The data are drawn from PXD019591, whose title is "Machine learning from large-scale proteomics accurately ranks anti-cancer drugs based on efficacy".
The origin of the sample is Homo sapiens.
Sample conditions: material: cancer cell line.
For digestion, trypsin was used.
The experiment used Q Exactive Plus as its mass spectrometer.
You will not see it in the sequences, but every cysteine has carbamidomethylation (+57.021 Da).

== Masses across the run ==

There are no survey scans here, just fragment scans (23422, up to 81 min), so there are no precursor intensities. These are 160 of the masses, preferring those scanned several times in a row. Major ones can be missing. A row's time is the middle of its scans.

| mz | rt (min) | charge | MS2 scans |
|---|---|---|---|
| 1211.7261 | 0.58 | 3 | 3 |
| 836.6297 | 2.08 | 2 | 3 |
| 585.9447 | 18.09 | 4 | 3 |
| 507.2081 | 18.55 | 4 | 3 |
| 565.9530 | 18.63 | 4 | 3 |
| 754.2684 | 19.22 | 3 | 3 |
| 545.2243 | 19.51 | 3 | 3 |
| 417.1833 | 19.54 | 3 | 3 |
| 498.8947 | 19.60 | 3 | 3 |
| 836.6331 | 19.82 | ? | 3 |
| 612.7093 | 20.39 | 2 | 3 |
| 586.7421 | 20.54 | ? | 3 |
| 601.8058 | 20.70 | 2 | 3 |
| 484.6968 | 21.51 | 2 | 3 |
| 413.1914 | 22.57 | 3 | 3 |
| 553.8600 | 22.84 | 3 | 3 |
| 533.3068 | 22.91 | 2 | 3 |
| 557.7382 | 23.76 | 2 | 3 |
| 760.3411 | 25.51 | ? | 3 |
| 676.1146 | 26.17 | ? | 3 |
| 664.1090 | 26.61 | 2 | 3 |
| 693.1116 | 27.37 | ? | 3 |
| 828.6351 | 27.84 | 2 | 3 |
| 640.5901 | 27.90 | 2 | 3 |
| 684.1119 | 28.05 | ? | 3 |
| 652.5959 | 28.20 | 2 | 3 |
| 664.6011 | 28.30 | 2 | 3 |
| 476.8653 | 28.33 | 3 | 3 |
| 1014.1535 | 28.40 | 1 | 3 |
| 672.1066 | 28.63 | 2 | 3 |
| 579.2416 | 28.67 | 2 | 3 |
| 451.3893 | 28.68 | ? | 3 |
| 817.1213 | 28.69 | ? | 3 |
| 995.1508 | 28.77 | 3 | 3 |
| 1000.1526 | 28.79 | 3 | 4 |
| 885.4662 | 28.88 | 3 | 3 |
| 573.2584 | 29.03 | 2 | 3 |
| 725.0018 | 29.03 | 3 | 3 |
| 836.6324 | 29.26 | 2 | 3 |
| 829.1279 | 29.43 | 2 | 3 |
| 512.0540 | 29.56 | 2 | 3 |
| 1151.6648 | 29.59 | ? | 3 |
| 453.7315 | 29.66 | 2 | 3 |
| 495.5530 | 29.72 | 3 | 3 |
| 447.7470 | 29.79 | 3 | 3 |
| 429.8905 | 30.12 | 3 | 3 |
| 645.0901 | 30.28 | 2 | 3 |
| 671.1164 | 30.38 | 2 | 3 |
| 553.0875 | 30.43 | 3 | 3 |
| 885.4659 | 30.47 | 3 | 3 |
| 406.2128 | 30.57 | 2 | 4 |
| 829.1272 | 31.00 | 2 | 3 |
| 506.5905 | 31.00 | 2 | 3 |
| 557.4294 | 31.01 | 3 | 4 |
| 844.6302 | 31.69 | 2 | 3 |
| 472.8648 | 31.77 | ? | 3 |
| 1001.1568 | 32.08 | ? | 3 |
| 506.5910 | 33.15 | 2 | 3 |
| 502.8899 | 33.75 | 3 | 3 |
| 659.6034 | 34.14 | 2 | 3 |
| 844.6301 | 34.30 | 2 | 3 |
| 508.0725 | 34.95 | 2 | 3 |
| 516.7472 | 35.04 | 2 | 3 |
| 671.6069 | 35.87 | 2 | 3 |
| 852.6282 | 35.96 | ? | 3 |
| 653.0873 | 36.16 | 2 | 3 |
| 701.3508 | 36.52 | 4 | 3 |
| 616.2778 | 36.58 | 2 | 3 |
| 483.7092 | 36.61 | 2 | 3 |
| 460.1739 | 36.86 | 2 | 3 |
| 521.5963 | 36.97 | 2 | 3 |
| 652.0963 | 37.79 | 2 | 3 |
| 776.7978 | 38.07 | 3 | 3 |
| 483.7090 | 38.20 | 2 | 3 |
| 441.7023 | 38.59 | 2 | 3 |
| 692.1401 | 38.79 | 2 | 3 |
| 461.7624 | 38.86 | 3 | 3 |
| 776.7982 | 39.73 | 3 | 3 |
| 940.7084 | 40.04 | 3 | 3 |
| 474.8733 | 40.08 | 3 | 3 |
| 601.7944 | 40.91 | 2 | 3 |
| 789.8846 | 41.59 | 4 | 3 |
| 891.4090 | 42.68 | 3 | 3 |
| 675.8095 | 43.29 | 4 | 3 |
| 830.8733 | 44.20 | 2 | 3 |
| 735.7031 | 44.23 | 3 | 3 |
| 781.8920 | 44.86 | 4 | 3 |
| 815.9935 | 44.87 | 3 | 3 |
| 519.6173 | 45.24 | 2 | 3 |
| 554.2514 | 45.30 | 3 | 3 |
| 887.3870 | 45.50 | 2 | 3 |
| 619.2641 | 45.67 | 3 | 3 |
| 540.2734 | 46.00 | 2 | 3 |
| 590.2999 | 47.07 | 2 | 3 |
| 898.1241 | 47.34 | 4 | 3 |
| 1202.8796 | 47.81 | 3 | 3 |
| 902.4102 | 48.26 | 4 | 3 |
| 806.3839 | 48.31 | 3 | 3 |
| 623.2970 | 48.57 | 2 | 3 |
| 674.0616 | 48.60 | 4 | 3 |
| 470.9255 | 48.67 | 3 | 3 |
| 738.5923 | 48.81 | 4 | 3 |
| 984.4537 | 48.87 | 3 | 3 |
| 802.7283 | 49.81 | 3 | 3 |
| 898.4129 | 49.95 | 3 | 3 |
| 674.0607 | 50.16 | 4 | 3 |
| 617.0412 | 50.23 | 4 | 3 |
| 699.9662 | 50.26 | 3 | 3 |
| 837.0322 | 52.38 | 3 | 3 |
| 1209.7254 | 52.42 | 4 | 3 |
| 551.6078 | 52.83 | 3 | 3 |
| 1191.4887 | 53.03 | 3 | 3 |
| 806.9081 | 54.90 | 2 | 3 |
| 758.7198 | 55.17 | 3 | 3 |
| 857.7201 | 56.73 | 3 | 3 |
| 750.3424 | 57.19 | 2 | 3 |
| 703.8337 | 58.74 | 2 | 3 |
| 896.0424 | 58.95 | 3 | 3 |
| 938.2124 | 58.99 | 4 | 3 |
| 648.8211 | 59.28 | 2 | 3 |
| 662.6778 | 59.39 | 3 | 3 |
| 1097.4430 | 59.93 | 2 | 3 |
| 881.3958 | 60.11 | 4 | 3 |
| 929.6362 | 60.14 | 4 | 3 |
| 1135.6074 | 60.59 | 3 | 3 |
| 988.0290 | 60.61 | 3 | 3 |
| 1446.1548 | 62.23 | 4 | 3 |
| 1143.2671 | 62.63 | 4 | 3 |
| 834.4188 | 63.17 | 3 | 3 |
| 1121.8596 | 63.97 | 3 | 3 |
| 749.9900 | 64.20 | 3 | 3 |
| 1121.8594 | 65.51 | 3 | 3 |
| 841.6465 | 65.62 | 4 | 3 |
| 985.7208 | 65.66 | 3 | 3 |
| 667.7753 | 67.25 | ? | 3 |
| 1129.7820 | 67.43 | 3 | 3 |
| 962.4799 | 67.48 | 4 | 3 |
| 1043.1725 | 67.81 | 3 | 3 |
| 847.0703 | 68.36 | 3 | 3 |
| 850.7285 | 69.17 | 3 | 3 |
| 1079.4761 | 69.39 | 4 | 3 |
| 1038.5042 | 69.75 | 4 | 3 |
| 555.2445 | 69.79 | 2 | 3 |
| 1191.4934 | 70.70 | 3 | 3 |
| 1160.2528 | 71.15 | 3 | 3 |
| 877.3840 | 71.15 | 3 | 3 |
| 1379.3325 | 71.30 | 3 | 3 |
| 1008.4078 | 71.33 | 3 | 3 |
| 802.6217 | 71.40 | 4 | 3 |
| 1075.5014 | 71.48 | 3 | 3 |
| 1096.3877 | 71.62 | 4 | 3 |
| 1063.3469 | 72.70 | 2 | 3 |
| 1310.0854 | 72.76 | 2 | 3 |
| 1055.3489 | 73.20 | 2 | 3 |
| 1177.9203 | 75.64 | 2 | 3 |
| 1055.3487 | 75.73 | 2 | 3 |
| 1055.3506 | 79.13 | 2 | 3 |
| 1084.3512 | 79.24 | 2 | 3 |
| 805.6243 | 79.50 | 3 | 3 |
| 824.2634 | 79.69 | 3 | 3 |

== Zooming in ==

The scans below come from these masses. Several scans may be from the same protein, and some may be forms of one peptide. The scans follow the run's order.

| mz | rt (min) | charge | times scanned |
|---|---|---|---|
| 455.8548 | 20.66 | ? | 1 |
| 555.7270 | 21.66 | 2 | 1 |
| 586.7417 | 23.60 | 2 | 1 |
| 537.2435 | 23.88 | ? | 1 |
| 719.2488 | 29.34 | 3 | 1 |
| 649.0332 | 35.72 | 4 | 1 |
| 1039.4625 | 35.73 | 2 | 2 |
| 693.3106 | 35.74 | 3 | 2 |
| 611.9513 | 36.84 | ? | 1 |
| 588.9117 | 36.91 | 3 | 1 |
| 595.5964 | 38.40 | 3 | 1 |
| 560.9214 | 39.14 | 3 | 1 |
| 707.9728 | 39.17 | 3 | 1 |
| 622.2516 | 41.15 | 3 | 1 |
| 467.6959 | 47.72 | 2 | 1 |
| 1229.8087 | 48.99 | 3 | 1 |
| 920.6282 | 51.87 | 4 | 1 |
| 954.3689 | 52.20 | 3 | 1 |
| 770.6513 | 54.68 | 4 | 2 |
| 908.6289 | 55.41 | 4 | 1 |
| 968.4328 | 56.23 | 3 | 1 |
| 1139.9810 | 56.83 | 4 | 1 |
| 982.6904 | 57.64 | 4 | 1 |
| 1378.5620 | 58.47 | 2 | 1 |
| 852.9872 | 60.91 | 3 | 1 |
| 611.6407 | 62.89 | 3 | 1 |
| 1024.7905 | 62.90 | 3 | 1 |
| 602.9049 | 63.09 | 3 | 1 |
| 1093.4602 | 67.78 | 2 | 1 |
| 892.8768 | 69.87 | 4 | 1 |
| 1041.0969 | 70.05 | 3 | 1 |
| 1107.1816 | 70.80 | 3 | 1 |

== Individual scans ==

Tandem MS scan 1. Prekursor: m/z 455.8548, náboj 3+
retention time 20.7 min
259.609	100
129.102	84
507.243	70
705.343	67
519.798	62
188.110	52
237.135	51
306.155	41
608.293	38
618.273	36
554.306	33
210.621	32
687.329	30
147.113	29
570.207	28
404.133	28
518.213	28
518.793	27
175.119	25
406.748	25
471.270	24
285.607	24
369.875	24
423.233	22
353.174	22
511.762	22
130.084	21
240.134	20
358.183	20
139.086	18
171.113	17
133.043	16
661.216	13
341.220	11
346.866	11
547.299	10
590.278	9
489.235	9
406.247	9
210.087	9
Interpretation: VHS[Phospho]PCPTSGSEK, probability 99%
Protein: RNA-binding region-containing protein 3 (RNPC3, Q96LT9)
Fragment matches:
129.102 → y1-H2O
130.084 → y1-NH3
133.043 → C(cam) immonium
147.113 → y1
237.135 → b2
306.155 → b3-H3PO4
353.174 → y7(2+)
404.133 → b3
489.235 → y5-H2O
507.243 → y5
590.278 → y6-H2O
608.293 → y6
661.216 → b5
687.329 → y7-H2O
705.343 → y7

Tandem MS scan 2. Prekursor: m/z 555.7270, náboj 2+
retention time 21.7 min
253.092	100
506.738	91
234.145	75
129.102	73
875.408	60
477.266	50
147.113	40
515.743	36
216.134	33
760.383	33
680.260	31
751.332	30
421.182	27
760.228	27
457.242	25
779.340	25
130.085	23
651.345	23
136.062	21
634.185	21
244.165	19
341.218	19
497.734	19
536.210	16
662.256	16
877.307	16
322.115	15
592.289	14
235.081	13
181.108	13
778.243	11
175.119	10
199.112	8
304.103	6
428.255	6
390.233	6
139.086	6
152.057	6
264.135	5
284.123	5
Interpretation: HDS[Phospho]VDSGVSK, probability 99%
Protein: Vasculin-like protein 1 (GPBP1L1, Q9HC44)
Fragment matches:
129.102 → y1-H2O
130.085 → y1-NH3
147.113 → y1
216.134 → y2-H2O
234.145 → y2
235.081 → b2-H2O
253.092 → b2
322.115 → b3-H3PO4
390.233 → y4
421.182 → b4-H3PO4
477.266 → y5
506.738 → parent-H3PO4(2+)
536.210 → b5-H3PO4
592.289 → y6
634.185 → b5
680.260 → b7-H3PO4
760.228 → b7-H2O
760.383 → y8-H3PO4
778.243 → b7
875.408 → y9-H3PO4
877.307 → b8

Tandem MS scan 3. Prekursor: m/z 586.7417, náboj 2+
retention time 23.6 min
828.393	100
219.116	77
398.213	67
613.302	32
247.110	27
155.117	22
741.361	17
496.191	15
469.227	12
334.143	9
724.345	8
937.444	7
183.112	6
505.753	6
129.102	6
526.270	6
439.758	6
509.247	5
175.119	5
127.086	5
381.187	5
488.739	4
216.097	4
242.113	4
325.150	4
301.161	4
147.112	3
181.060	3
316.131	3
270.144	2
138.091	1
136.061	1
Interpretation: M[Oxidation]VSQSQPGS[Phospho]R, probability 99%
Protein: CLIP-associating protein 2 (CLASP2, O75122)
Fragment matches:
175.119 → y1
183.112 → b2-CH4SO
216.097 → int(SQ)
219.116 → a2
247.110 → b2
270.144 → b3-CH4SO
301.161 → y3-H3PO4
316.131 → b3-H2O
334.143 → b3
398.213 → y4-H3PO4
496.191 → y4
526.270 → y5-H3PO4
613.302 → y6-H3PO4
741.361 → y7-H3PO4
828.393 → y8-H3PO4

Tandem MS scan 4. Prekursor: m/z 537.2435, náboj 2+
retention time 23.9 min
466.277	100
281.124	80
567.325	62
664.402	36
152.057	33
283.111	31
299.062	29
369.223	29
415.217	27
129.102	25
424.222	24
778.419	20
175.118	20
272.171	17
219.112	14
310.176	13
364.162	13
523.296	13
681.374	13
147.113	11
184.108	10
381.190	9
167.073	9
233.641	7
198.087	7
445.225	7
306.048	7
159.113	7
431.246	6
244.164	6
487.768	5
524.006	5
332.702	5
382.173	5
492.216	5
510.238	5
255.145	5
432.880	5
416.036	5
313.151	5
Interpretation: AGS[Phospho]PNTPPPR, probability 99%
Protein: S-adenosylmethionine sensor upstream of mTORC1 (SAMTOR, Q1RMZ1)
Fragment matches:
175.118 → y1
198.087 → b3-H3PO4
255.145 → y2-NH3
272.171 → y2
313.151 → int(PNT)
369.223 → y3
424.222 → y8-H3PO4(2+)
466.277 → y4
567.325 → y5
681.374 → y6
778.419 → y7

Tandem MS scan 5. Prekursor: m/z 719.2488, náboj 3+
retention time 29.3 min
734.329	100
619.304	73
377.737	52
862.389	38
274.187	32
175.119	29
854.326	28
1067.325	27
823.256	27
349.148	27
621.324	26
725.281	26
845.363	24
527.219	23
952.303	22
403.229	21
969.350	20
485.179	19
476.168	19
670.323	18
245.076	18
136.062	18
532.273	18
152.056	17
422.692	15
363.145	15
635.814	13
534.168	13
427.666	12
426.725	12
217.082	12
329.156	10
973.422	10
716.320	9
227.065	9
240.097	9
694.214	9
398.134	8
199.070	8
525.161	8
Interpretation: RGDS[Phospho]ES[Phospho]EEDEQDSEEVR, probability 99%
Protein: Splicing factor C9orf78 (C9orf78, Q9NZ63)
Fragment matches:
175.119 → y1
199.070 → int(SE-H2O)
217.082 → int(SE)
227.065 → int(ED-H2O)
245.076 → int(ED)
274.187 → y2
329.156 → b3
403.229 → y3
422.692 → y7-H2O(2+)
527.219 → b5-H3PO4
532.273 → y4
534.168 → b9-H3PO4(2+)
619.304 → y5
694.214 → b6-H3PO4
716.320 → y6-H2O
734.329 → y6
823.256 → b7-H3PO4
845.363 → y7-NH3
862.389 → y7
952.303 → b8-H3PO4
973.422 → y8-H2O
1067.325 → b9-H3PO4

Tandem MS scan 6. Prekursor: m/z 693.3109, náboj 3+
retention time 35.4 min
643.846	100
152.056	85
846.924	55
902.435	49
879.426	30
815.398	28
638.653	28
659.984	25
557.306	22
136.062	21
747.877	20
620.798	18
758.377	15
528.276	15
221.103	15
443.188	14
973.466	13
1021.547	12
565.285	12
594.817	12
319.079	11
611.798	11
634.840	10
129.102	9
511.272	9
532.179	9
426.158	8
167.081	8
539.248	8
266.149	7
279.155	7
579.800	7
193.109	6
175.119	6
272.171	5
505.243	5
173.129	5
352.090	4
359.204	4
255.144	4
Interpretation: PSSGNIPSS[Phospho]PTASGGGSPTSPR, probability 80%; PSSGNIPS[Phospho]SPTASGGGSPTSPR, probability 5%
The doubt is over which residue is modified.
Protein: Bridging integrator 2 (BIN2, Q9UBW5)
Fragment matches (top candidate):
167.081 → b2-H2O
175.119 → y1
255.144 → y2-NH3
272.171 → y2
279.155 → y5(2+)
352.090 → int(PSS[Phospho])
359.204 → y3
426.158 → b5-NH3
443.188 → b5
539.248 → b6-NH3
557.306 → y5
620.798 → y14-H3PO4(2+)
758.377 → y8
815.398 → y9
902.435 → y10
973.466 → y11

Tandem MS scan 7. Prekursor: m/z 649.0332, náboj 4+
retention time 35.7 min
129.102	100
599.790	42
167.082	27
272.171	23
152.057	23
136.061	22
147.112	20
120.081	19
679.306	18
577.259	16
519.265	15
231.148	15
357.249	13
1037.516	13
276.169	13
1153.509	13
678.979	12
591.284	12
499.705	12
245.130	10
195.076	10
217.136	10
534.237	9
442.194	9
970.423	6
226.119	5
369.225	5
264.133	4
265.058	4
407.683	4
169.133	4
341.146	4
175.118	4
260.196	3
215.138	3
Interpretation: KFPS[Phospho]PPHSSNGHSPQDTSTS[Phospho]PIK, probability 20%; KFPSPPHSSNGHS[Phospho]PQDTSTS[Phospho]PIK, probability 10%; KFPS[Phospho]PPHSSNGHSPQDTS[Phospho]TSPIK, probability 5%
The doubt is over which residue is modified.
Protein: MYND-type zinc finger-containing chromatin reader ZMYND8 (ZMYND8, Q9ULU4), if the peptide is right
Fragment matches (top candidate):
120.081 → F immonium
129.102 → y1-H2O
147.112 → y1
260.196 → y2
276.169 → b2
341.146 → int(PQD)
357.249 → y3
442.194 → int(PQDT)
577.259 → y10(2+)
1153.509 → y10

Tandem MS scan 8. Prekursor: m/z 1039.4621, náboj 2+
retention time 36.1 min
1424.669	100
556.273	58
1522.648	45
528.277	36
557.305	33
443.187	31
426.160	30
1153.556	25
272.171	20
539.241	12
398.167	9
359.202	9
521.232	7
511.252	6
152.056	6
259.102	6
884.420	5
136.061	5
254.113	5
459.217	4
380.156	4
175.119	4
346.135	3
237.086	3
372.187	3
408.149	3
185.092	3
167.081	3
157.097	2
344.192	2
Interpretation: PSSGNIPSSPTASGGGS[Phospho]PTSPR, probability 70%; PSSGNIPSSPTAS[Phospho]GGGSPTSPR, probability 15%
The doubt is over which residue is modified.
Protein: Bridging integrator 2 (BIN2, Q9UBW5)
Fragment matches (top candidate):
157.097 → a2
167.081 → b2-H2O
175.119 → y1
185.092 → b2
254.113 → b3-H2O
259.102 → int(SGN)
272.171 → y2
346.135 → int(SSGN)
359.202 → y3
372.187 → int(SGNI)
426.160 → b5-NH3
443.187 → b5
528.277 → a6
539.241 → b6-NH3
556.273 → b6
557.305 → y5
884.420 → y10-H3PO4
1153.556 → y13-H3PO4
1424.669 → y16-H3PO4
1522.648 → y16

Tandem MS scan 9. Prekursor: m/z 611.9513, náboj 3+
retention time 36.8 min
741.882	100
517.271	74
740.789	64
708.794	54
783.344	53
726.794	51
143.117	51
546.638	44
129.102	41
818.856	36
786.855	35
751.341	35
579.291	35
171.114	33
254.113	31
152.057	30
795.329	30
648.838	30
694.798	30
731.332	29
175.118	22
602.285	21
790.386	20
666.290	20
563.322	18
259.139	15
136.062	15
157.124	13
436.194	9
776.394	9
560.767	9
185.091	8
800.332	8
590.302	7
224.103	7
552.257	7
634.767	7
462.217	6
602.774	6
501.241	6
Interpretation: SPS[Phospho]WQRPNQGVPSTGR, probability 65%; S[Phospho]PSWQRPNQGVPSTGR, probability 20%
The doubt is over which residue is modified.
Protein: PDZ and LIM domain protein 5 (PDLIM5, Q96HC4)
Fragment matches (top candidate):
175.118 → y1
185.091 → b2
254.113 → b3-H3PO4
259.139 → y5(2+)
517.271 → y5
560.767 → b10-H3PO4(2+)
579.291 → parent-H3PO4(3+)
648.838 → y12(2+)
741.882 → y13(2+)
751.341 → b13(2+)
776.394 → y14-H3PO4(2+)

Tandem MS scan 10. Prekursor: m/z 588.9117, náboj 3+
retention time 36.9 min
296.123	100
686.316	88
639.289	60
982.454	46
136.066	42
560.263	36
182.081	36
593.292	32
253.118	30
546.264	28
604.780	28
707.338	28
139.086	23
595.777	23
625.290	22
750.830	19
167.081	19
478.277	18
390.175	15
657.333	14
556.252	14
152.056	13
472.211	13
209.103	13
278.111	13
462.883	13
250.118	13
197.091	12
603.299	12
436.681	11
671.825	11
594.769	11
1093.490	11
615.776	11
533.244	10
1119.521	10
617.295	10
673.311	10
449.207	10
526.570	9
Interpretation: S[Phospho]PEGEQEDRPGLHAY, probability 99%
Protein: Lymphocyte-specific protein 1 (LSP1, P33241)
Fragment matches:
167.081 → b2-H3PO4
182.081 → y1
209.103 → int(HA)
253.118 → y2
296.123 → b3-H3PO4
390.175 → y3
533.244 → y14(3+)
556.252 → parent-H3PO4(3+)
639.289 → b12-H3PO4(2+)
657.333 → y6
686.316 → y12(2+)
750.830 → y13(2+)

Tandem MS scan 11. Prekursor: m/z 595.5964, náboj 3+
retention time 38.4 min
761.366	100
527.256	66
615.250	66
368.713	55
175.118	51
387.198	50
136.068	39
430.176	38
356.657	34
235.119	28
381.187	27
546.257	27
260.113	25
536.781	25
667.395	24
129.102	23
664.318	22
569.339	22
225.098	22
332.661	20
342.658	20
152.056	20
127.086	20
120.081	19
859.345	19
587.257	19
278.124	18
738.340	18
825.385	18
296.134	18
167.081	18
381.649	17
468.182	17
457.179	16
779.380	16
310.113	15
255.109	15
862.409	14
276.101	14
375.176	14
Interpretation: ASHGDFPLTPHAS[Phospho]PDR, probability 99%
Protein: Semaphorin-6B (SEMA6B, Q9H3T3)
Fragment matches:
120.081 → F immonium
175.118 → y1
225.098 → int(SH)
235.119 → int(PH)
278.124 → b3-H2O
296.134 → b3
310.113 → int(HGD)
332.661 → y6-H3PO4(2+)
356.657 → b7(2+)
381.187 → y7-H3PO4(2+)
381.649 → y6(2+)
387.198 → y3
430.176 → y7(2+)
457.179 → int(HGDF)
468.182 → b5
527.256 → y5-H3PO4
536.781 → y10-H3PO4(2+)
587.257 → a6
615.250 → b6
664.318 → y6-H3PO4
761.366 → y7-H3PO4
825.385 → b8
859.345 → y7
862.409 → y8-H3PO4

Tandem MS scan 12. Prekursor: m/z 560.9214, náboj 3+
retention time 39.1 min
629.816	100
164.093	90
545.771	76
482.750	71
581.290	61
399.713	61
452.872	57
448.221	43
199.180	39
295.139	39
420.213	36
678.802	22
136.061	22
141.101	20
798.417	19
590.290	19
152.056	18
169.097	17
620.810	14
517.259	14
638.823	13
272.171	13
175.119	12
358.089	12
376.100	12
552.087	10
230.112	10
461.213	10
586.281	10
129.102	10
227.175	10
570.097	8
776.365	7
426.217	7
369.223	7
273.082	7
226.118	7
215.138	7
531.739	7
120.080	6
Interpretation: LLPAGS[Phospho]PS[Phospho]PGSERPR, probability 90%
Protein: Homeobox protein HMX2 (HMX2, A2RU54)
Fragment matches:
175.119 → y1
199.180 → a2
226.118 → int(PAG)
227.175 → b2
272.171 → y2
399.713 → y7(2+)
482.750 → y9-H3PO4(2+)
531.739 → y9(2+)
678.802 → y13-H3PO4(2+)
798.417 → y7

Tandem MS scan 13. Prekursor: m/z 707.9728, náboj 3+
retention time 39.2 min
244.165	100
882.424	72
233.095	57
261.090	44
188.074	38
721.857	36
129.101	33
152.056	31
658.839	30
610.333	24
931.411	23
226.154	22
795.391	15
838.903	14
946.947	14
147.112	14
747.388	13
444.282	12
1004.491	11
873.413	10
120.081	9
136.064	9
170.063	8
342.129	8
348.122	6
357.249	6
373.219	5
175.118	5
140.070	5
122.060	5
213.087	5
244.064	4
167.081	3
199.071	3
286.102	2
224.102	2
Interpretation: MESSFGS[Phospho]PSKQESSESLPK, probability 98%
Protein: Activating transcription factor 7-interacting protein 1 (ATF7IP, Q6VMQ6)
Fragment matches:
120.081 → F immonium
129.101 → y1-H2O
147.112 → y1
226.154 → y2-H2O
233.095 → a2
244.165 → y2
261.090 → b2
348.122 → b3
357.249 → y3
444.282 → y4
658.839 → y12(2+)
721.857 → y14-H3PO4(2+)
747.388 → y7
795.391 → y15-H3PO4(2+)
838.903 → y16-H3PO4(2+)
882.424 → y17-H3PO4(2+)
931.411 → y17(2+)
946.947 → y18-H3PO4(2+)
1004.491 → y9

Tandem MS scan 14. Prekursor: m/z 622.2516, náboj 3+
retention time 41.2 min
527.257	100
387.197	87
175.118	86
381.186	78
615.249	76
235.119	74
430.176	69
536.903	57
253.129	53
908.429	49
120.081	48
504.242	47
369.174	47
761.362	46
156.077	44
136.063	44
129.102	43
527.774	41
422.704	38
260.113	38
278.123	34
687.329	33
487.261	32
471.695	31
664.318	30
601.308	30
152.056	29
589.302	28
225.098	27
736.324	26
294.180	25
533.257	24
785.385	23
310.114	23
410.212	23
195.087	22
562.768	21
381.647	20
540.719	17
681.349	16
Compared with scan 11, the neutral mass is about 79.97 Da heavier. Shared peaks include that scan's b6, y1, y3, y6(2+) and y7(2+).
Interpretation: ASHGDFPLT[Phospho]PHAS[Phospho]PDR, probability 99%
Protein: Semaphorin-6B (SEMA6B, Q9H3T3)
Fragment matches:
120.081 → F immonium
175.118 → y1
195.087 → int(HG)
225.098 → int(SH)
235.119 → int(PH)
278.123 → b3-H2O
310.114 → int(HGD)
381.186 → y7-H3PO4(2+)
381.647 → y6(2+)
387.197 → y3
430.176 → y7(2+)
471.695 → y8-H3PO4(2+)
527.257 → y5-H3PO4
615.249 → b6
664.318 → y6-H3PO4
736.324 → y13-H3PO4(2+)
761.362 → y7-H3PO4
908.429 → b9-H3PO4

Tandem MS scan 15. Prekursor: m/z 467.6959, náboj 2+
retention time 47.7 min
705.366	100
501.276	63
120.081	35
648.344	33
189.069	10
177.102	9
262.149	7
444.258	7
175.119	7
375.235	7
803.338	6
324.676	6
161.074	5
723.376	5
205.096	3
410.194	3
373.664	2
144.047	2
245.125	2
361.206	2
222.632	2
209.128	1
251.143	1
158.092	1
Interpretation: MGFGS[Phospho]ISR, probability 99%
Protein: Kazrin (KAZN, Q674X7)
Fragment matches:
120.081 → F immonium
158.092 → y1-NH3
161.074 → a2
175.119 → y1
177.102 → int(GF-CO)
189.069 → b2
205.096 → int(GF)
222.632 → y4-H3PO4(2+)
245.125 → y2-NH3
251.143 → y5-H3PO4(2+)
262.149 → y2
324.676 → y6-H3PO4(2+)
373.664 → y6(2+)
375.235 → y3
444.258 → y4-H3PO4
501.276 → y5-H3PO4
648.344 → y6-H3PO4
705.366 → y7-H3PO4
803.338 → y7

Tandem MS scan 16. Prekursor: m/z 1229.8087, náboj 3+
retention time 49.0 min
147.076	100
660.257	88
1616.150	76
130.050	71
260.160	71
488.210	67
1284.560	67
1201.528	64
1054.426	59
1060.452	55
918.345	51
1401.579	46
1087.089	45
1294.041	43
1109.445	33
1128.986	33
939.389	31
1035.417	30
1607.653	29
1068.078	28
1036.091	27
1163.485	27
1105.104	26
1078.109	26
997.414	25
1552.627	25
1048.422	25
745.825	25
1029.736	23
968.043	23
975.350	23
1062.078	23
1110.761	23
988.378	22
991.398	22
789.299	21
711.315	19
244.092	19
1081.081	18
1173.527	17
Interpretation: TRDDGDEEGLLT[Phospho]HS[Phospho]EEELEHSQDTDADDGALQ, probability 90%
Protein: RNA-binding protein Raly (RALY, Q9UKM9)
Fragment matches:
130.050 → y1-NH3
147.076 → y1
244.092 → int(QD)
260.160 → y2
488.210 → b4
660.257 → b6
711.315 → b13-H3PO4(2+)
789.299 → b7
918.345 → b8
988.378 → b17-H3PO4(2+)
1109.445 → b19-H3PO4(2+)
1201.528 → b11
1284.560 → b12-H3PO4

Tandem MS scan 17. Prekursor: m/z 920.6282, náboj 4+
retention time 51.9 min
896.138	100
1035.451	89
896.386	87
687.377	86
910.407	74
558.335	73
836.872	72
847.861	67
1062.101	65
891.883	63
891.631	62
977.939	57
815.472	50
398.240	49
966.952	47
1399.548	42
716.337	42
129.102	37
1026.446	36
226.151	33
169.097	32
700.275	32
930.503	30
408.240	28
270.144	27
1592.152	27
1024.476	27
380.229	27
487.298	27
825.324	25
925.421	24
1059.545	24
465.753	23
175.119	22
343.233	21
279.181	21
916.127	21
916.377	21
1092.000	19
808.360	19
Interpretation: unidentified

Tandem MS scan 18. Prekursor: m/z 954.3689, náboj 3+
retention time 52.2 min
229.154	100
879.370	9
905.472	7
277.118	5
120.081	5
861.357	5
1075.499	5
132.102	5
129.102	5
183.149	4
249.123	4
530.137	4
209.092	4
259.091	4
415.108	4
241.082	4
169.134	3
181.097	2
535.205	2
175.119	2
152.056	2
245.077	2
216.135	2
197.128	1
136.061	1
Interpretation: FEEESKEPVADEEEEDS[Phospho]DDDVEPI, probability 90%
Protein: Methylosome subunit pICln (CLNS1A, P54105)
Fragment matches:
120.081 → F immonium
132.102 → y1
169.134 → int(PV-CO)
197.128 → int(PV)
216.135 → int(SK)
229.154 → y2
241.082 → int(EE-H2O)
245.077 → int(DE)
249.123 → a2
259.091 → int(EE)
277.118 → b2
535.205 → b4
861.357 → b7-H2O
879.370 → b7
1075.499 → b9

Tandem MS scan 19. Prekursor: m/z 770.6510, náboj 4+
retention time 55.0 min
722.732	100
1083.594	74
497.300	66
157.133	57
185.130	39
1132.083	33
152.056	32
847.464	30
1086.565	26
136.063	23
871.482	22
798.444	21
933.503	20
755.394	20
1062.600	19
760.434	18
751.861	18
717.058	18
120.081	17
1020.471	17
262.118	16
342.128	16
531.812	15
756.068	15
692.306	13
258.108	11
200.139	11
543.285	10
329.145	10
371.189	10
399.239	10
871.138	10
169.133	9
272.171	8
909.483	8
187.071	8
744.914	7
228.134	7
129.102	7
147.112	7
Interpretation: AIADAFNLPSSHLRPITDS[Phospho]PVLGAQRPR, probability 90%
Protein: Methionine adenosyltransferase 2 subunit beta (MAT2B, Q9NZL9)
Fragment matches:
120.081 → F immonium
157.133 → a2
185.130 → b2
258.108 → int(ADA)
272.171 → y2
371.189 → b4
399.239 → y7(2+)
497.300 → y9(2+)
531.812 → y10-H3PO4(2+)
744.914 → y14-H3PO4(2+)
755.394 → y20(3+)
1062.600 → y10-H3PO4
1083.594 → y20-H3PO4(2+)

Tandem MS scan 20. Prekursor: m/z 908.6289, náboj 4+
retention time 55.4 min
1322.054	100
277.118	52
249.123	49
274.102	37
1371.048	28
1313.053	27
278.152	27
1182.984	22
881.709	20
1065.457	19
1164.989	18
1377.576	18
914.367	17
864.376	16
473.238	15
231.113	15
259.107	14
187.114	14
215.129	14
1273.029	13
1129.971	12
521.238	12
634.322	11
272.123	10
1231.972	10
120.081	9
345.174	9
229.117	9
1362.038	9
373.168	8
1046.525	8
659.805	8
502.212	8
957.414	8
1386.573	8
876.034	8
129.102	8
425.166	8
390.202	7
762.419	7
Interpretation: EFITGDVEPTDAESEWHS[Phospho]ENEEEEKLAGDMK, probability 85%
Protein: Nucleosome assembly protein 1-like 4 (NAP1L4, Q99733)
Fragment matches:
120.081 → F immonium
129.102 → y1-H2O
229.117 → int(VE)
249.123 → a2
259.107 → b2-H2O
272.123 → int(GDV)
274.102 → int(TGD)
277.118 → b2
278.152 → y2
373.168 → int(TGDV)
390.202 → b3
473.238 → b4-H2O
521.238 → y5
634.322 → y6
762.419 → y7
864.376 → y15-H3PO4(2+)
914.367 → y23(3+)
957.414 → y16-H3PO4(2+)
1065.457 → y18-H3PO4(2+)
1129.971 → y19-H3PO4(2+)

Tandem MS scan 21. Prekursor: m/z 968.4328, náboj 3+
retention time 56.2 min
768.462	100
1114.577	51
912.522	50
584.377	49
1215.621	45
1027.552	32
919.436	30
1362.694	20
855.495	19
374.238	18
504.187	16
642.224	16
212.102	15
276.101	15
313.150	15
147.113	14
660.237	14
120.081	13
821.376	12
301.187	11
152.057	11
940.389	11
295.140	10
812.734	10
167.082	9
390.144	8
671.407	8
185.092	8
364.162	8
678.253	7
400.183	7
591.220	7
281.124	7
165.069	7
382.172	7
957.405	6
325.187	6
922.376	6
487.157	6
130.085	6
Interpretation: M[Oxidation]QNNSSPSIS[Phospho]PNTSFTSDGSPSPLGGIK, probability 70%; M[Oxidation]QNNSSPS[Phospho]ISPNTSFTSDGSPSPLGGIK, probability 15%; M[Oxidation]QNNSSPSISPNTS[Phospho]FTSDGSPSPLGGIK, probability 5%; M[Oxidation]QNNSS[Phospho]PSISPNTSFTSDGSPSPLGGIK, probability 5%
The doubt is over which residue is modified.
Protein: 5'-3' exoribonuclease 2 (XRN2, Q9H0D6)
Fragment matches (top candidate):
120.081 → F immonium
130.085 → y1-NH3
147.113 → y1
167.082 → int(SP-H2O)
185.092 → int(SP)
212.102 → b2-CH4SO
276.101 → b2
295.140 → int(PNT-H2O)
313.150 → int(PNT)
325.187 → int(PLGG)
374.238 → y4
390.144 → b3
400.183 → int(PNTS)
487.157 → b4-NH3
504.187 → b4
584.377 → y6
591.220 → b5
660.237 → b6-H2O
671.407 → y7
678.253 → b6
768.462 → y8
855.495 → y9
912.522 → y10
957.405 → b9-H2O
1027.552 → y11
1114.577 → y12
1215.621 → y13
1362.694 → y14

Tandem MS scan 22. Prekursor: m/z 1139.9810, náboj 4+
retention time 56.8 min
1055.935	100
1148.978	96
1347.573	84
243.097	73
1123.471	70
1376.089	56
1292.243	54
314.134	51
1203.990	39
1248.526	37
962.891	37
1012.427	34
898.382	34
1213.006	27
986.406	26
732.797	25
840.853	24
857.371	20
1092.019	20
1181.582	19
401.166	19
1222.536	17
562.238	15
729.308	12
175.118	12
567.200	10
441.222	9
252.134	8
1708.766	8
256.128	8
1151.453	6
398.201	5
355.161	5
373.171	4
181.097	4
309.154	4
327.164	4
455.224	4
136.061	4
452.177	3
Interpretation: [Acetyl]-AEASS[Phospho]DPGAEEREELLGPTAQWSVEDEEEAVHEQCQHER, probability 95%
Protein: Lymphocyte-specific protein 1 (LSP1, P33241)
Fragment matches:
175.118 → y1
243.097 → b2
256.128 → int(GPT)
314.134 → b3
327.164 → int(GPTA)
355.161 → int(PGAE)
373.171 → a4
398.201 → int(PTAQ)
401.166 → b4
441.222 → y3
562.238 → y8(2+)
729.308 → y5
840.853 → y13(2+)
857.371 → y6
962.891 → y15(2+)
986.406 → y7
1012.427 → y16(2+)
1055.935 → y17(2+)
1123.471 → y8
1148.978 → y18(2+)
1213.006 → y19(2+)
1222.536 → y9
1248.526 → y20(2+)
1292.243 → y33(3+)
1347.573 → y22(2+)
1376.089 → y23(2+)
1708.766 → b16-H3PO4

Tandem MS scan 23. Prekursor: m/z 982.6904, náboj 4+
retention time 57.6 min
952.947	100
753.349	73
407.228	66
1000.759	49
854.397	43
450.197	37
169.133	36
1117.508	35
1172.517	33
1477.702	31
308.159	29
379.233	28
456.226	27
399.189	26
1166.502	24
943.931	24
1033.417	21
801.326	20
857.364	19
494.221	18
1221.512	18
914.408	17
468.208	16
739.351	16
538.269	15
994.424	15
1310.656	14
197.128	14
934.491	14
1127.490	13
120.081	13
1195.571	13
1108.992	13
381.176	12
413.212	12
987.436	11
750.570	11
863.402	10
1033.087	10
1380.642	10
Interpretation: [Gln->pyro-Glu]-QVPVMQGTGMQGASIQGGSQPGGFS[Phospho]PGQNQVTPQDHEK, probability 90%
Protein: Cleavage stimulation factor subunit 2 (CSTF2, P33240)
Fragment matches:
120.081 → F immonium
169.133 → int(VP-CO)
197.128 → int(VP)
308.159 → b3
379.233 → a4
399.189 → y10(3+)
407.228 → b4
413.212 → y3
456.226 → int(PVMQ)
538.269 → b5
739.351 → y13(2+)
753.349 → y6
854.397 → y7
863.402 → b9-H2O
952.947 → y18-H3PO4(2+)
1117.508 → y22-H3PO4(2+)
1166.502 → y22(2+)
1195.571 → y10
1221.512 → y23-H2O(2+)
1380.642 → y12
1477.702 → y13

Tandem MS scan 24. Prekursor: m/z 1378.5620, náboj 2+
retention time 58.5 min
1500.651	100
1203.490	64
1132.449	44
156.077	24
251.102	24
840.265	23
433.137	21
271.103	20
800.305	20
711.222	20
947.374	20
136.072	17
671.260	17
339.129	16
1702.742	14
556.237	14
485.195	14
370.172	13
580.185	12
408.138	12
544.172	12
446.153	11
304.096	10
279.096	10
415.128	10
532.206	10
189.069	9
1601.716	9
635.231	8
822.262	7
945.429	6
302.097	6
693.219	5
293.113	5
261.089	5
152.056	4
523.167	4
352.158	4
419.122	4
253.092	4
Interpretation: DYEDGMEVDTTPTVAGQFEDADVDH, probability 99%
Protein: Methylosome subunit pICln (CLNS1A, P54105)
Fragment matches:
156.077 → y1
189.069 → int(GM)
251.102 → a2
253.092 → y2-H2O
261.089 → b2-H2O
271.103 → y2
279.096 → b2
293.113 → int(YE)
302.097 → int(EDG)
304.096 → int(DGM)
352.158 → y3-H2O
370.172 → y3
408.138 → b3
433.137 → int(EDGM)
485.195 → y4
523.167 → b4
556.237 → y5
580.185 → b5
671.260 → y6
693.219 → b6-H2O
711.222 → b6
800.305 → y7
822.262 → b7-H2O
840.265 → b7
947.374 → y8
1132.449 → y10
1203.490 → y11
1500.651 → y14
1601.716 → y15
1702.742 → y16

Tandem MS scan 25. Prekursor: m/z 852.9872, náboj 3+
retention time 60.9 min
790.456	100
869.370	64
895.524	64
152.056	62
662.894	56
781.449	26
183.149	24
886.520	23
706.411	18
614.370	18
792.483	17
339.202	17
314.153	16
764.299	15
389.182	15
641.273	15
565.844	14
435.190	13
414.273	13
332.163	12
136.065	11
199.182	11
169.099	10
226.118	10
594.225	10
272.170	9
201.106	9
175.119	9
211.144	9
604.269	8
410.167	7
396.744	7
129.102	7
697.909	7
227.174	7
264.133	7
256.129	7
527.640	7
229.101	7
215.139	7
Interpretation: [Gln->pyro-Glu]-QASASY[Phospho]DSEEEEEGLPMSYDEK, probability 30%; [Gln->pyro-Glu]-QASAS[Phospho]YDSEEEEEGLPMSYDEK, probability 15%; [Gln->pyro-Glu]-QAS[Phospho]ASYDSEEEEEGLPMSYDEK, probability 5%; [Gln->pyro-Glu]-QASASYDS[Phospho]EEEEEGLPMSYDEK, probability 5%
The doubt is over which residue is modified.
Protein: Bromodomain-containing protein 3 (BRD3, Q15059), if the peptide is right
Fragment matches (top candidate):
129.102 → y1-H2O
410.167 → b5-H2O
435.190 → y7(2+)
641.273 → y5
869.370 → y7

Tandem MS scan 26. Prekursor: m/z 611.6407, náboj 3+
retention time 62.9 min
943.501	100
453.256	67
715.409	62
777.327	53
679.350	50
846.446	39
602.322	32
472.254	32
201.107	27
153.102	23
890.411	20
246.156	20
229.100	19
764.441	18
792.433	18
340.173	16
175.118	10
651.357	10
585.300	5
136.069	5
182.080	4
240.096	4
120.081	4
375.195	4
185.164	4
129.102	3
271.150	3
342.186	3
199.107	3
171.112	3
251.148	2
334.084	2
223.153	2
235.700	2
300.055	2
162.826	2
Interpretation: unidentified

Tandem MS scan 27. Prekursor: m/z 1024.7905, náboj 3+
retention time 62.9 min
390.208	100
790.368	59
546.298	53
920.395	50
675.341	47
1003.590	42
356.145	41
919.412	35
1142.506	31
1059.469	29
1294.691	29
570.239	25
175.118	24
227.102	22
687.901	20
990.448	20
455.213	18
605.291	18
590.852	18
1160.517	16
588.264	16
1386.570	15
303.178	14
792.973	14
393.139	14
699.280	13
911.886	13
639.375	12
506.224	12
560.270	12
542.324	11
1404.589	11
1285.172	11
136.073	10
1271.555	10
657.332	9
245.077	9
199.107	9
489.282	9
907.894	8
Interpretation: VLDNYLTSPLPEEVDETS[Phospho]AEDEGVSQR, probability 95%
Protein: Chloride intracellular channel protein 1 (CLIC1, O00299)
Fragment matches:
175.118 → y1
199.107 → int(PE-CO)
227.102 → int(PE)
245.077 → int(DE)
303.178 → y2
356.145 → int(PEE)
390.208 → y3
393.139 → int(DNY)
455.213 → int(PEEV)
489.282 → y4
506.224 → int(LDNY)
546.298 → y5
570.239 → int(PEEVD)
588.264 → b5-NH3
605.291 → b5
657.332 → y6-H2O
675.341 → y6
699.280 → int(PEEVDE)
790.368 → y7
919.412 → y8
990.448 → y9
1059.469 → y10-H3PO4
1160.517 → y11-H3PO4
1404.589 → y13-H3PO4

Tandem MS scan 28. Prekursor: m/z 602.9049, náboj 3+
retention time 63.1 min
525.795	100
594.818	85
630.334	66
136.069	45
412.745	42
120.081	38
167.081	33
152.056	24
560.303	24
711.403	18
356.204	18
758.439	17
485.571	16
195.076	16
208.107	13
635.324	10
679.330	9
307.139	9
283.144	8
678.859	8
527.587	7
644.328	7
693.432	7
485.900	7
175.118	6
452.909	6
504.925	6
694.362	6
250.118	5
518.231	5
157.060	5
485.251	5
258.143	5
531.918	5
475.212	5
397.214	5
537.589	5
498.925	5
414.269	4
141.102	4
Interpretation: SS[Phospho]PAS[Phospho]S[Phospho]PELPWRPR, probability 45%; S[Phospho]SPAS[Phospho]S[Phospho]PELPWRPR, probability 15%
The doubt is over which residue is modified.
Protein: Protein FAM53C (FAM53C, Q9NYF3), if the peptide is right
Fragment matches (top candidate):
157.060 → b2-H3PO4
175.118 → y1
356.204 → y5(2+)
412.745 → y6(2+)
525.795 → y8(2+)
560.303 → y9-H3PO4(2+)
711.403 → y5

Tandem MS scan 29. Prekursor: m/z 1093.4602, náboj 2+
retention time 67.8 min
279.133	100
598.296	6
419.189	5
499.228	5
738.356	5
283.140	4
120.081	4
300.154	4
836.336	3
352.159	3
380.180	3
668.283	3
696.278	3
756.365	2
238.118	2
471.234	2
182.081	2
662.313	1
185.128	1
Interpretation: LADFGSASM[Oxidation]AS[Phospho]PANSFVGTPY, probability 65%; LADFGSASM[Oxidation]ASPANS[Phospho]FVGTPY, probability 15%; LADFGSAS[Phospho]M[Oxidation]ASPANSFVGTPY, probability 5%
The doubt is over which residue is modified.
Protein: Serine/threonine-protein kinase TAO1 (TAOK1, Q7L7X3) (or a close relative)
Fragment matches (top candidate):
120.081 → F immonium
182.081 → y1
185.128 → b2
279.133 → y2
283.140 → int(PAN)
300.154 → b3
380.180 → y3
419.189 → y4-H2O
662.313 → b7

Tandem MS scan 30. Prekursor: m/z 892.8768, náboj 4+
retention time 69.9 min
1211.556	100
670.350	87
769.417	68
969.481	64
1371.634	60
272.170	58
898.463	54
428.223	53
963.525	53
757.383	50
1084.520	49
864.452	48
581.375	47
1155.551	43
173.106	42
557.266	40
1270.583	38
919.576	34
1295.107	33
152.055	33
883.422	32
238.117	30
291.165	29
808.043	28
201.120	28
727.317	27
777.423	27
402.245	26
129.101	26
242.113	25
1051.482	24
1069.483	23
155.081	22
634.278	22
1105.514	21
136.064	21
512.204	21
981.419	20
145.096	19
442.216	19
Interpretation: ATSSSNPS[Phospho]S[Phospho]PAPDWYKDFVTDADAEVLEHSGK, probability 25%; AT[Phospho]SSSNPSS[Phospho]PAPDWYKDFVTDADAEVLEHSGK, probability 15%; ATSSS[Phospho]NPSS[Phospho]PAPDWYKDFVTDADAEVLEHSGK, probability 10%; ATS[Phospho]SSNPSS[Phospho]PAPDWYKDFVTDADAEVLEHSGK, probability 10%
The doubt is over which residue is modified.
Protein: Transcriptional regulator ATRX (ATRX, P46100), if the peptide is right
Fragment matches (top candidate):
129.101 → y1-H2O
145.096 → a2
155.081 → b2-H2O
242.113 → b3-H2O
291.165 → y3
428.223 → y4
557.266 → y5
670.350 → y6
769.417 → y7
808.043 → y21(3+)
898.463 → y8
1084.520 → y10
1105.514 → y19(2+)
1155.551 → y11
1211.556 → y21(2+)
1270.583 → y12
1371.634 → y13

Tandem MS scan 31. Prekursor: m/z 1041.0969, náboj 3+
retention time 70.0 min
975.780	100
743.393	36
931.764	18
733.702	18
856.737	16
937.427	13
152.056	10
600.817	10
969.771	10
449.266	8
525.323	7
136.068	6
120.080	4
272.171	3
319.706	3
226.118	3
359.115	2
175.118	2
Interpretation: DQDS[Phospho]S[Phospho]DDERALEDWVSSETSALPRPR, probability 90%
Protein: DDB1- and CUL4-associated factor 8 (DCAF8, Q5TAQ9)
Fragment matches:
175.118 → y1
272.171 → y2
319.706 → y5(2+)
359.115 → b3
449.266 → y8(2+)
525.323 → y4
600.817 → y11(2+)
743.393 → y13(2+)

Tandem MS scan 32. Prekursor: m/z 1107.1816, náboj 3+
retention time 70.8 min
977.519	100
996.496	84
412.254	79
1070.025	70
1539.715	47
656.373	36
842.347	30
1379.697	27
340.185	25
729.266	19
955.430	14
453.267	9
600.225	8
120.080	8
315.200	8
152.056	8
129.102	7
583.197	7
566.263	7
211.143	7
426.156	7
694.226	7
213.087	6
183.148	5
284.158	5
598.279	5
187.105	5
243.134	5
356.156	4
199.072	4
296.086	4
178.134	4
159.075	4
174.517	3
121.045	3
Interpretation: AS[Phospho]TDNEELLQFPLELCSDSLPSHPFPPAK, probability 50%; AST[Phospho]DNEELLQFPLELCSDSLPSHPFPPAK, probability 40%
The doubt is over which residue is modified.
Protein: C2 domain-containing protein 5 (C2CD5, Q86YS7)
Fragment matches (top candidate):
120.080 → F immonium
129.102 → y1-H2O
183.148 → int(PL-CO)
211.143 → int(PL)
243.134 → int(EL)
315.200 → y3
340.185 → int(PLE)
412.254 → y4
453.267 → int(PLEL)
600.225 → b6-H3PO4
656.373 → y6
729.266 → b7-H3PO4
842.347 → b8-H3PO4
955.430 → b9-H3PO4
977.519 → y9
996.496 → y18(2+)
1070.025 → y19(2+)
1379.697 → y13
1539.715 → y14

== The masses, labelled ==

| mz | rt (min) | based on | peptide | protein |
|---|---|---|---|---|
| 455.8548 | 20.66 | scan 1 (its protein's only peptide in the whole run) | VHS[Phospho]PCPTSGSEK | RNPC3 (rests on one peptide) |
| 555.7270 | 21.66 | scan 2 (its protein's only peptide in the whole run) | HDS[Phospho]VDSGVSK | GPBP1L1 (rests on one peptide) |
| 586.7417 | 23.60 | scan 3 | M[Oxidation]VSQSQPGS[Phospho]R | CLASP2 |
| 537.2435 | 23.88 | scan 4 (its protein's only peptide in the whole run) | AGS[Phospho]PNTPPPR | SAMTOR (rests on one peptide) |
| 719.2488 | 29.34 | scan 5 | RGDS[Phospho]ES[Phospho]EEDEQDSEEVR | C9orf78 |
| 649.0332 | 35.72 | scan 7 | KFPS[Phospho]PPHSSNGHSPQDTSTS[Phospho]PIK (only a guess) | ZMYND8, if the peptide is right |
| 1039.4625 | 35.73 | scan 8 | PSSGNIPSSPTASGGGS[Phospho]PTSPR (site uncertain) | BIN2 |
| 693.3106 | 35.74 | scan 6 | PSSGNIPSS[Phospho]PTASGGGSPTSPR (site uncertain) | BIN2 |
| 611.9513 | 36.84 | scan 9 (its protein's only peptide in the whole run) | SPS[Phospho]WQRPNQGVPSTGR (site uncertain) | PDLIM5 (rests on one peptide) |
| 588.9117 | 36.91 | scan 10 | S[Phospho]PEGEQEDRPGLHAY | LSP1 |
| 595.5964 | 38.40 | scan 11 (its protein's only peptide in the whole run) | ASHGDFPLTPHAS[Phospho]PDR | SEMA6B (rests on one peptide) |
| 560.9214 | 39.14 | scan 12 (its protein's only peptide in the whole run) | LLPAGS[Phospho]PS[Phospho]PGSERPR | HMX2 (rests on one peptide) |
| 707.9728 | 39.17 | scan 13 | MESSFGS[Phospho]PSKQESSESLPK | ATF7IP |
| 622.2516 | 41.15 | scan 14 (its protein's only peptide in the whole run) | ASHGDFPLT[Phospho]PHAS[Phospho]PDR | SEMA6B (rests on one peptide) |
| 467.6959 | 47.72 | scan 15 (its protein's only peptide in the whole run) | MGFGS[Phospho]ISR | KAZN (rests on one peptide) |
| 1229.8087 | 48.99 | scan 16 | TRDDGDEEGLLT[Phospho]HS[Phospho]EEELEHSQDTDADDGALQ | RALY |
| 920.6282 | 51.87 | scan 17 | unlabelled | - |
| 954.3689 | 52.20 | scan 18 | FEEESKEPVADEEEEDS[Phospho]DDDVEPI | CLNS1A |
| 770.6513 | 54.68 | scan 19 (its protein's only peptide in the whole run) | AIADAFNLPSSHLRPITDS[Phospho]PVLGAQRPR | MAT2B (rests on one peptide) |
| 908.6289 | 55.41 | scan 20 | EFITGDVEPTDAESEWHS[Phospho]ENEEEEKLAGDMK | NAP1L4 |
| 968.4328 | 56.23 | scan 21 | M[Oxidation]QNNSSPSIS[Phospho]PNTSFTSDGSPSPLGGIK (site uncertain) | XRN2 |
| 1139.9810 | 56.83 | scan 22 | [Acetyl]-AEASS[Phospho]DPGAEEREELLGPTAQWSVEDEEEAVHEQCQHER | LSP1 |
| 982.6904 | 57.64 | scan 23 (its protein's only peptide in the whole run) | [Gln->pyro-Glu]-QVPVMQGTGMQGASIQGGSQPGGFS[Phospho]PGQNQVTPQDHEK | CSTF2 (rests on one peptide) |
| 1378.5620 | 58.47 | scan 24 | DYEDGMEVDTTPTVAGQFEDADVDH | CLNS1A |
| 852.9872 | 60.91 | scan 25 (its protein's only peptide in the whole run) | [Gln->pyro-Glu]-QASASY[Phospho]DSEEEEEGLPMSYDEK (only a guess) | BRD3, if the peptide is right (rests on one peptide) |
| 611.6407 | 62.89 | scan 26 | unlabelled | - |
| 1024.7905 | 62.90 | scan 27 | VLDNYLTSPLPEEVDETS[Phospho]AEDEGVSQR | CLIC1 |
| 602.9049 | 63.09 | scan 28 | SS[Phospho]PAS[Phospho]S[Phospho]PELPWRPR (only a guess) | FAM53C, if the peptide is right |
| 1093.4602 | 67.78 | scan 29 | LADFGSASM[Oxidation]AS[Phospho]PANSFVGTPY (site uncertain) | TAOK1 (or a close relative) |
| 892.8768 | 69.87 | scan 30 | ATSSSNPS[Phospho]S[Phospho]PAPDWYKDFVTDADAEVLEHSGK (only a guess) | ATRX, if the peptide is right |
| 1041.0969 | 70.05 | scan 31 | DQDS[Phospho]S[Phospho]DDERALEDWVSSETSALPRPR | DCAF8 |
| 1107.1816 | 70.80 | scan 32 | AS[Phospho]TDNEELLQFPLELCSDSLPSHPFPPAK (site uncertain) | C2CD5 |

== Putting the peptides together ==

- Scans 10 and 22: 2 peptides of Lymphocyte-specific protein 1 (LSP1, P33241). These scans cover residues 2-40 and 111-125 of its 339 residues.
- Scans 18 and 24: 2 peptides of Methylosome subunit pICln (CLNS1A, P54105). These scans cover residues 86-109 and 213-237 of its 237 residues.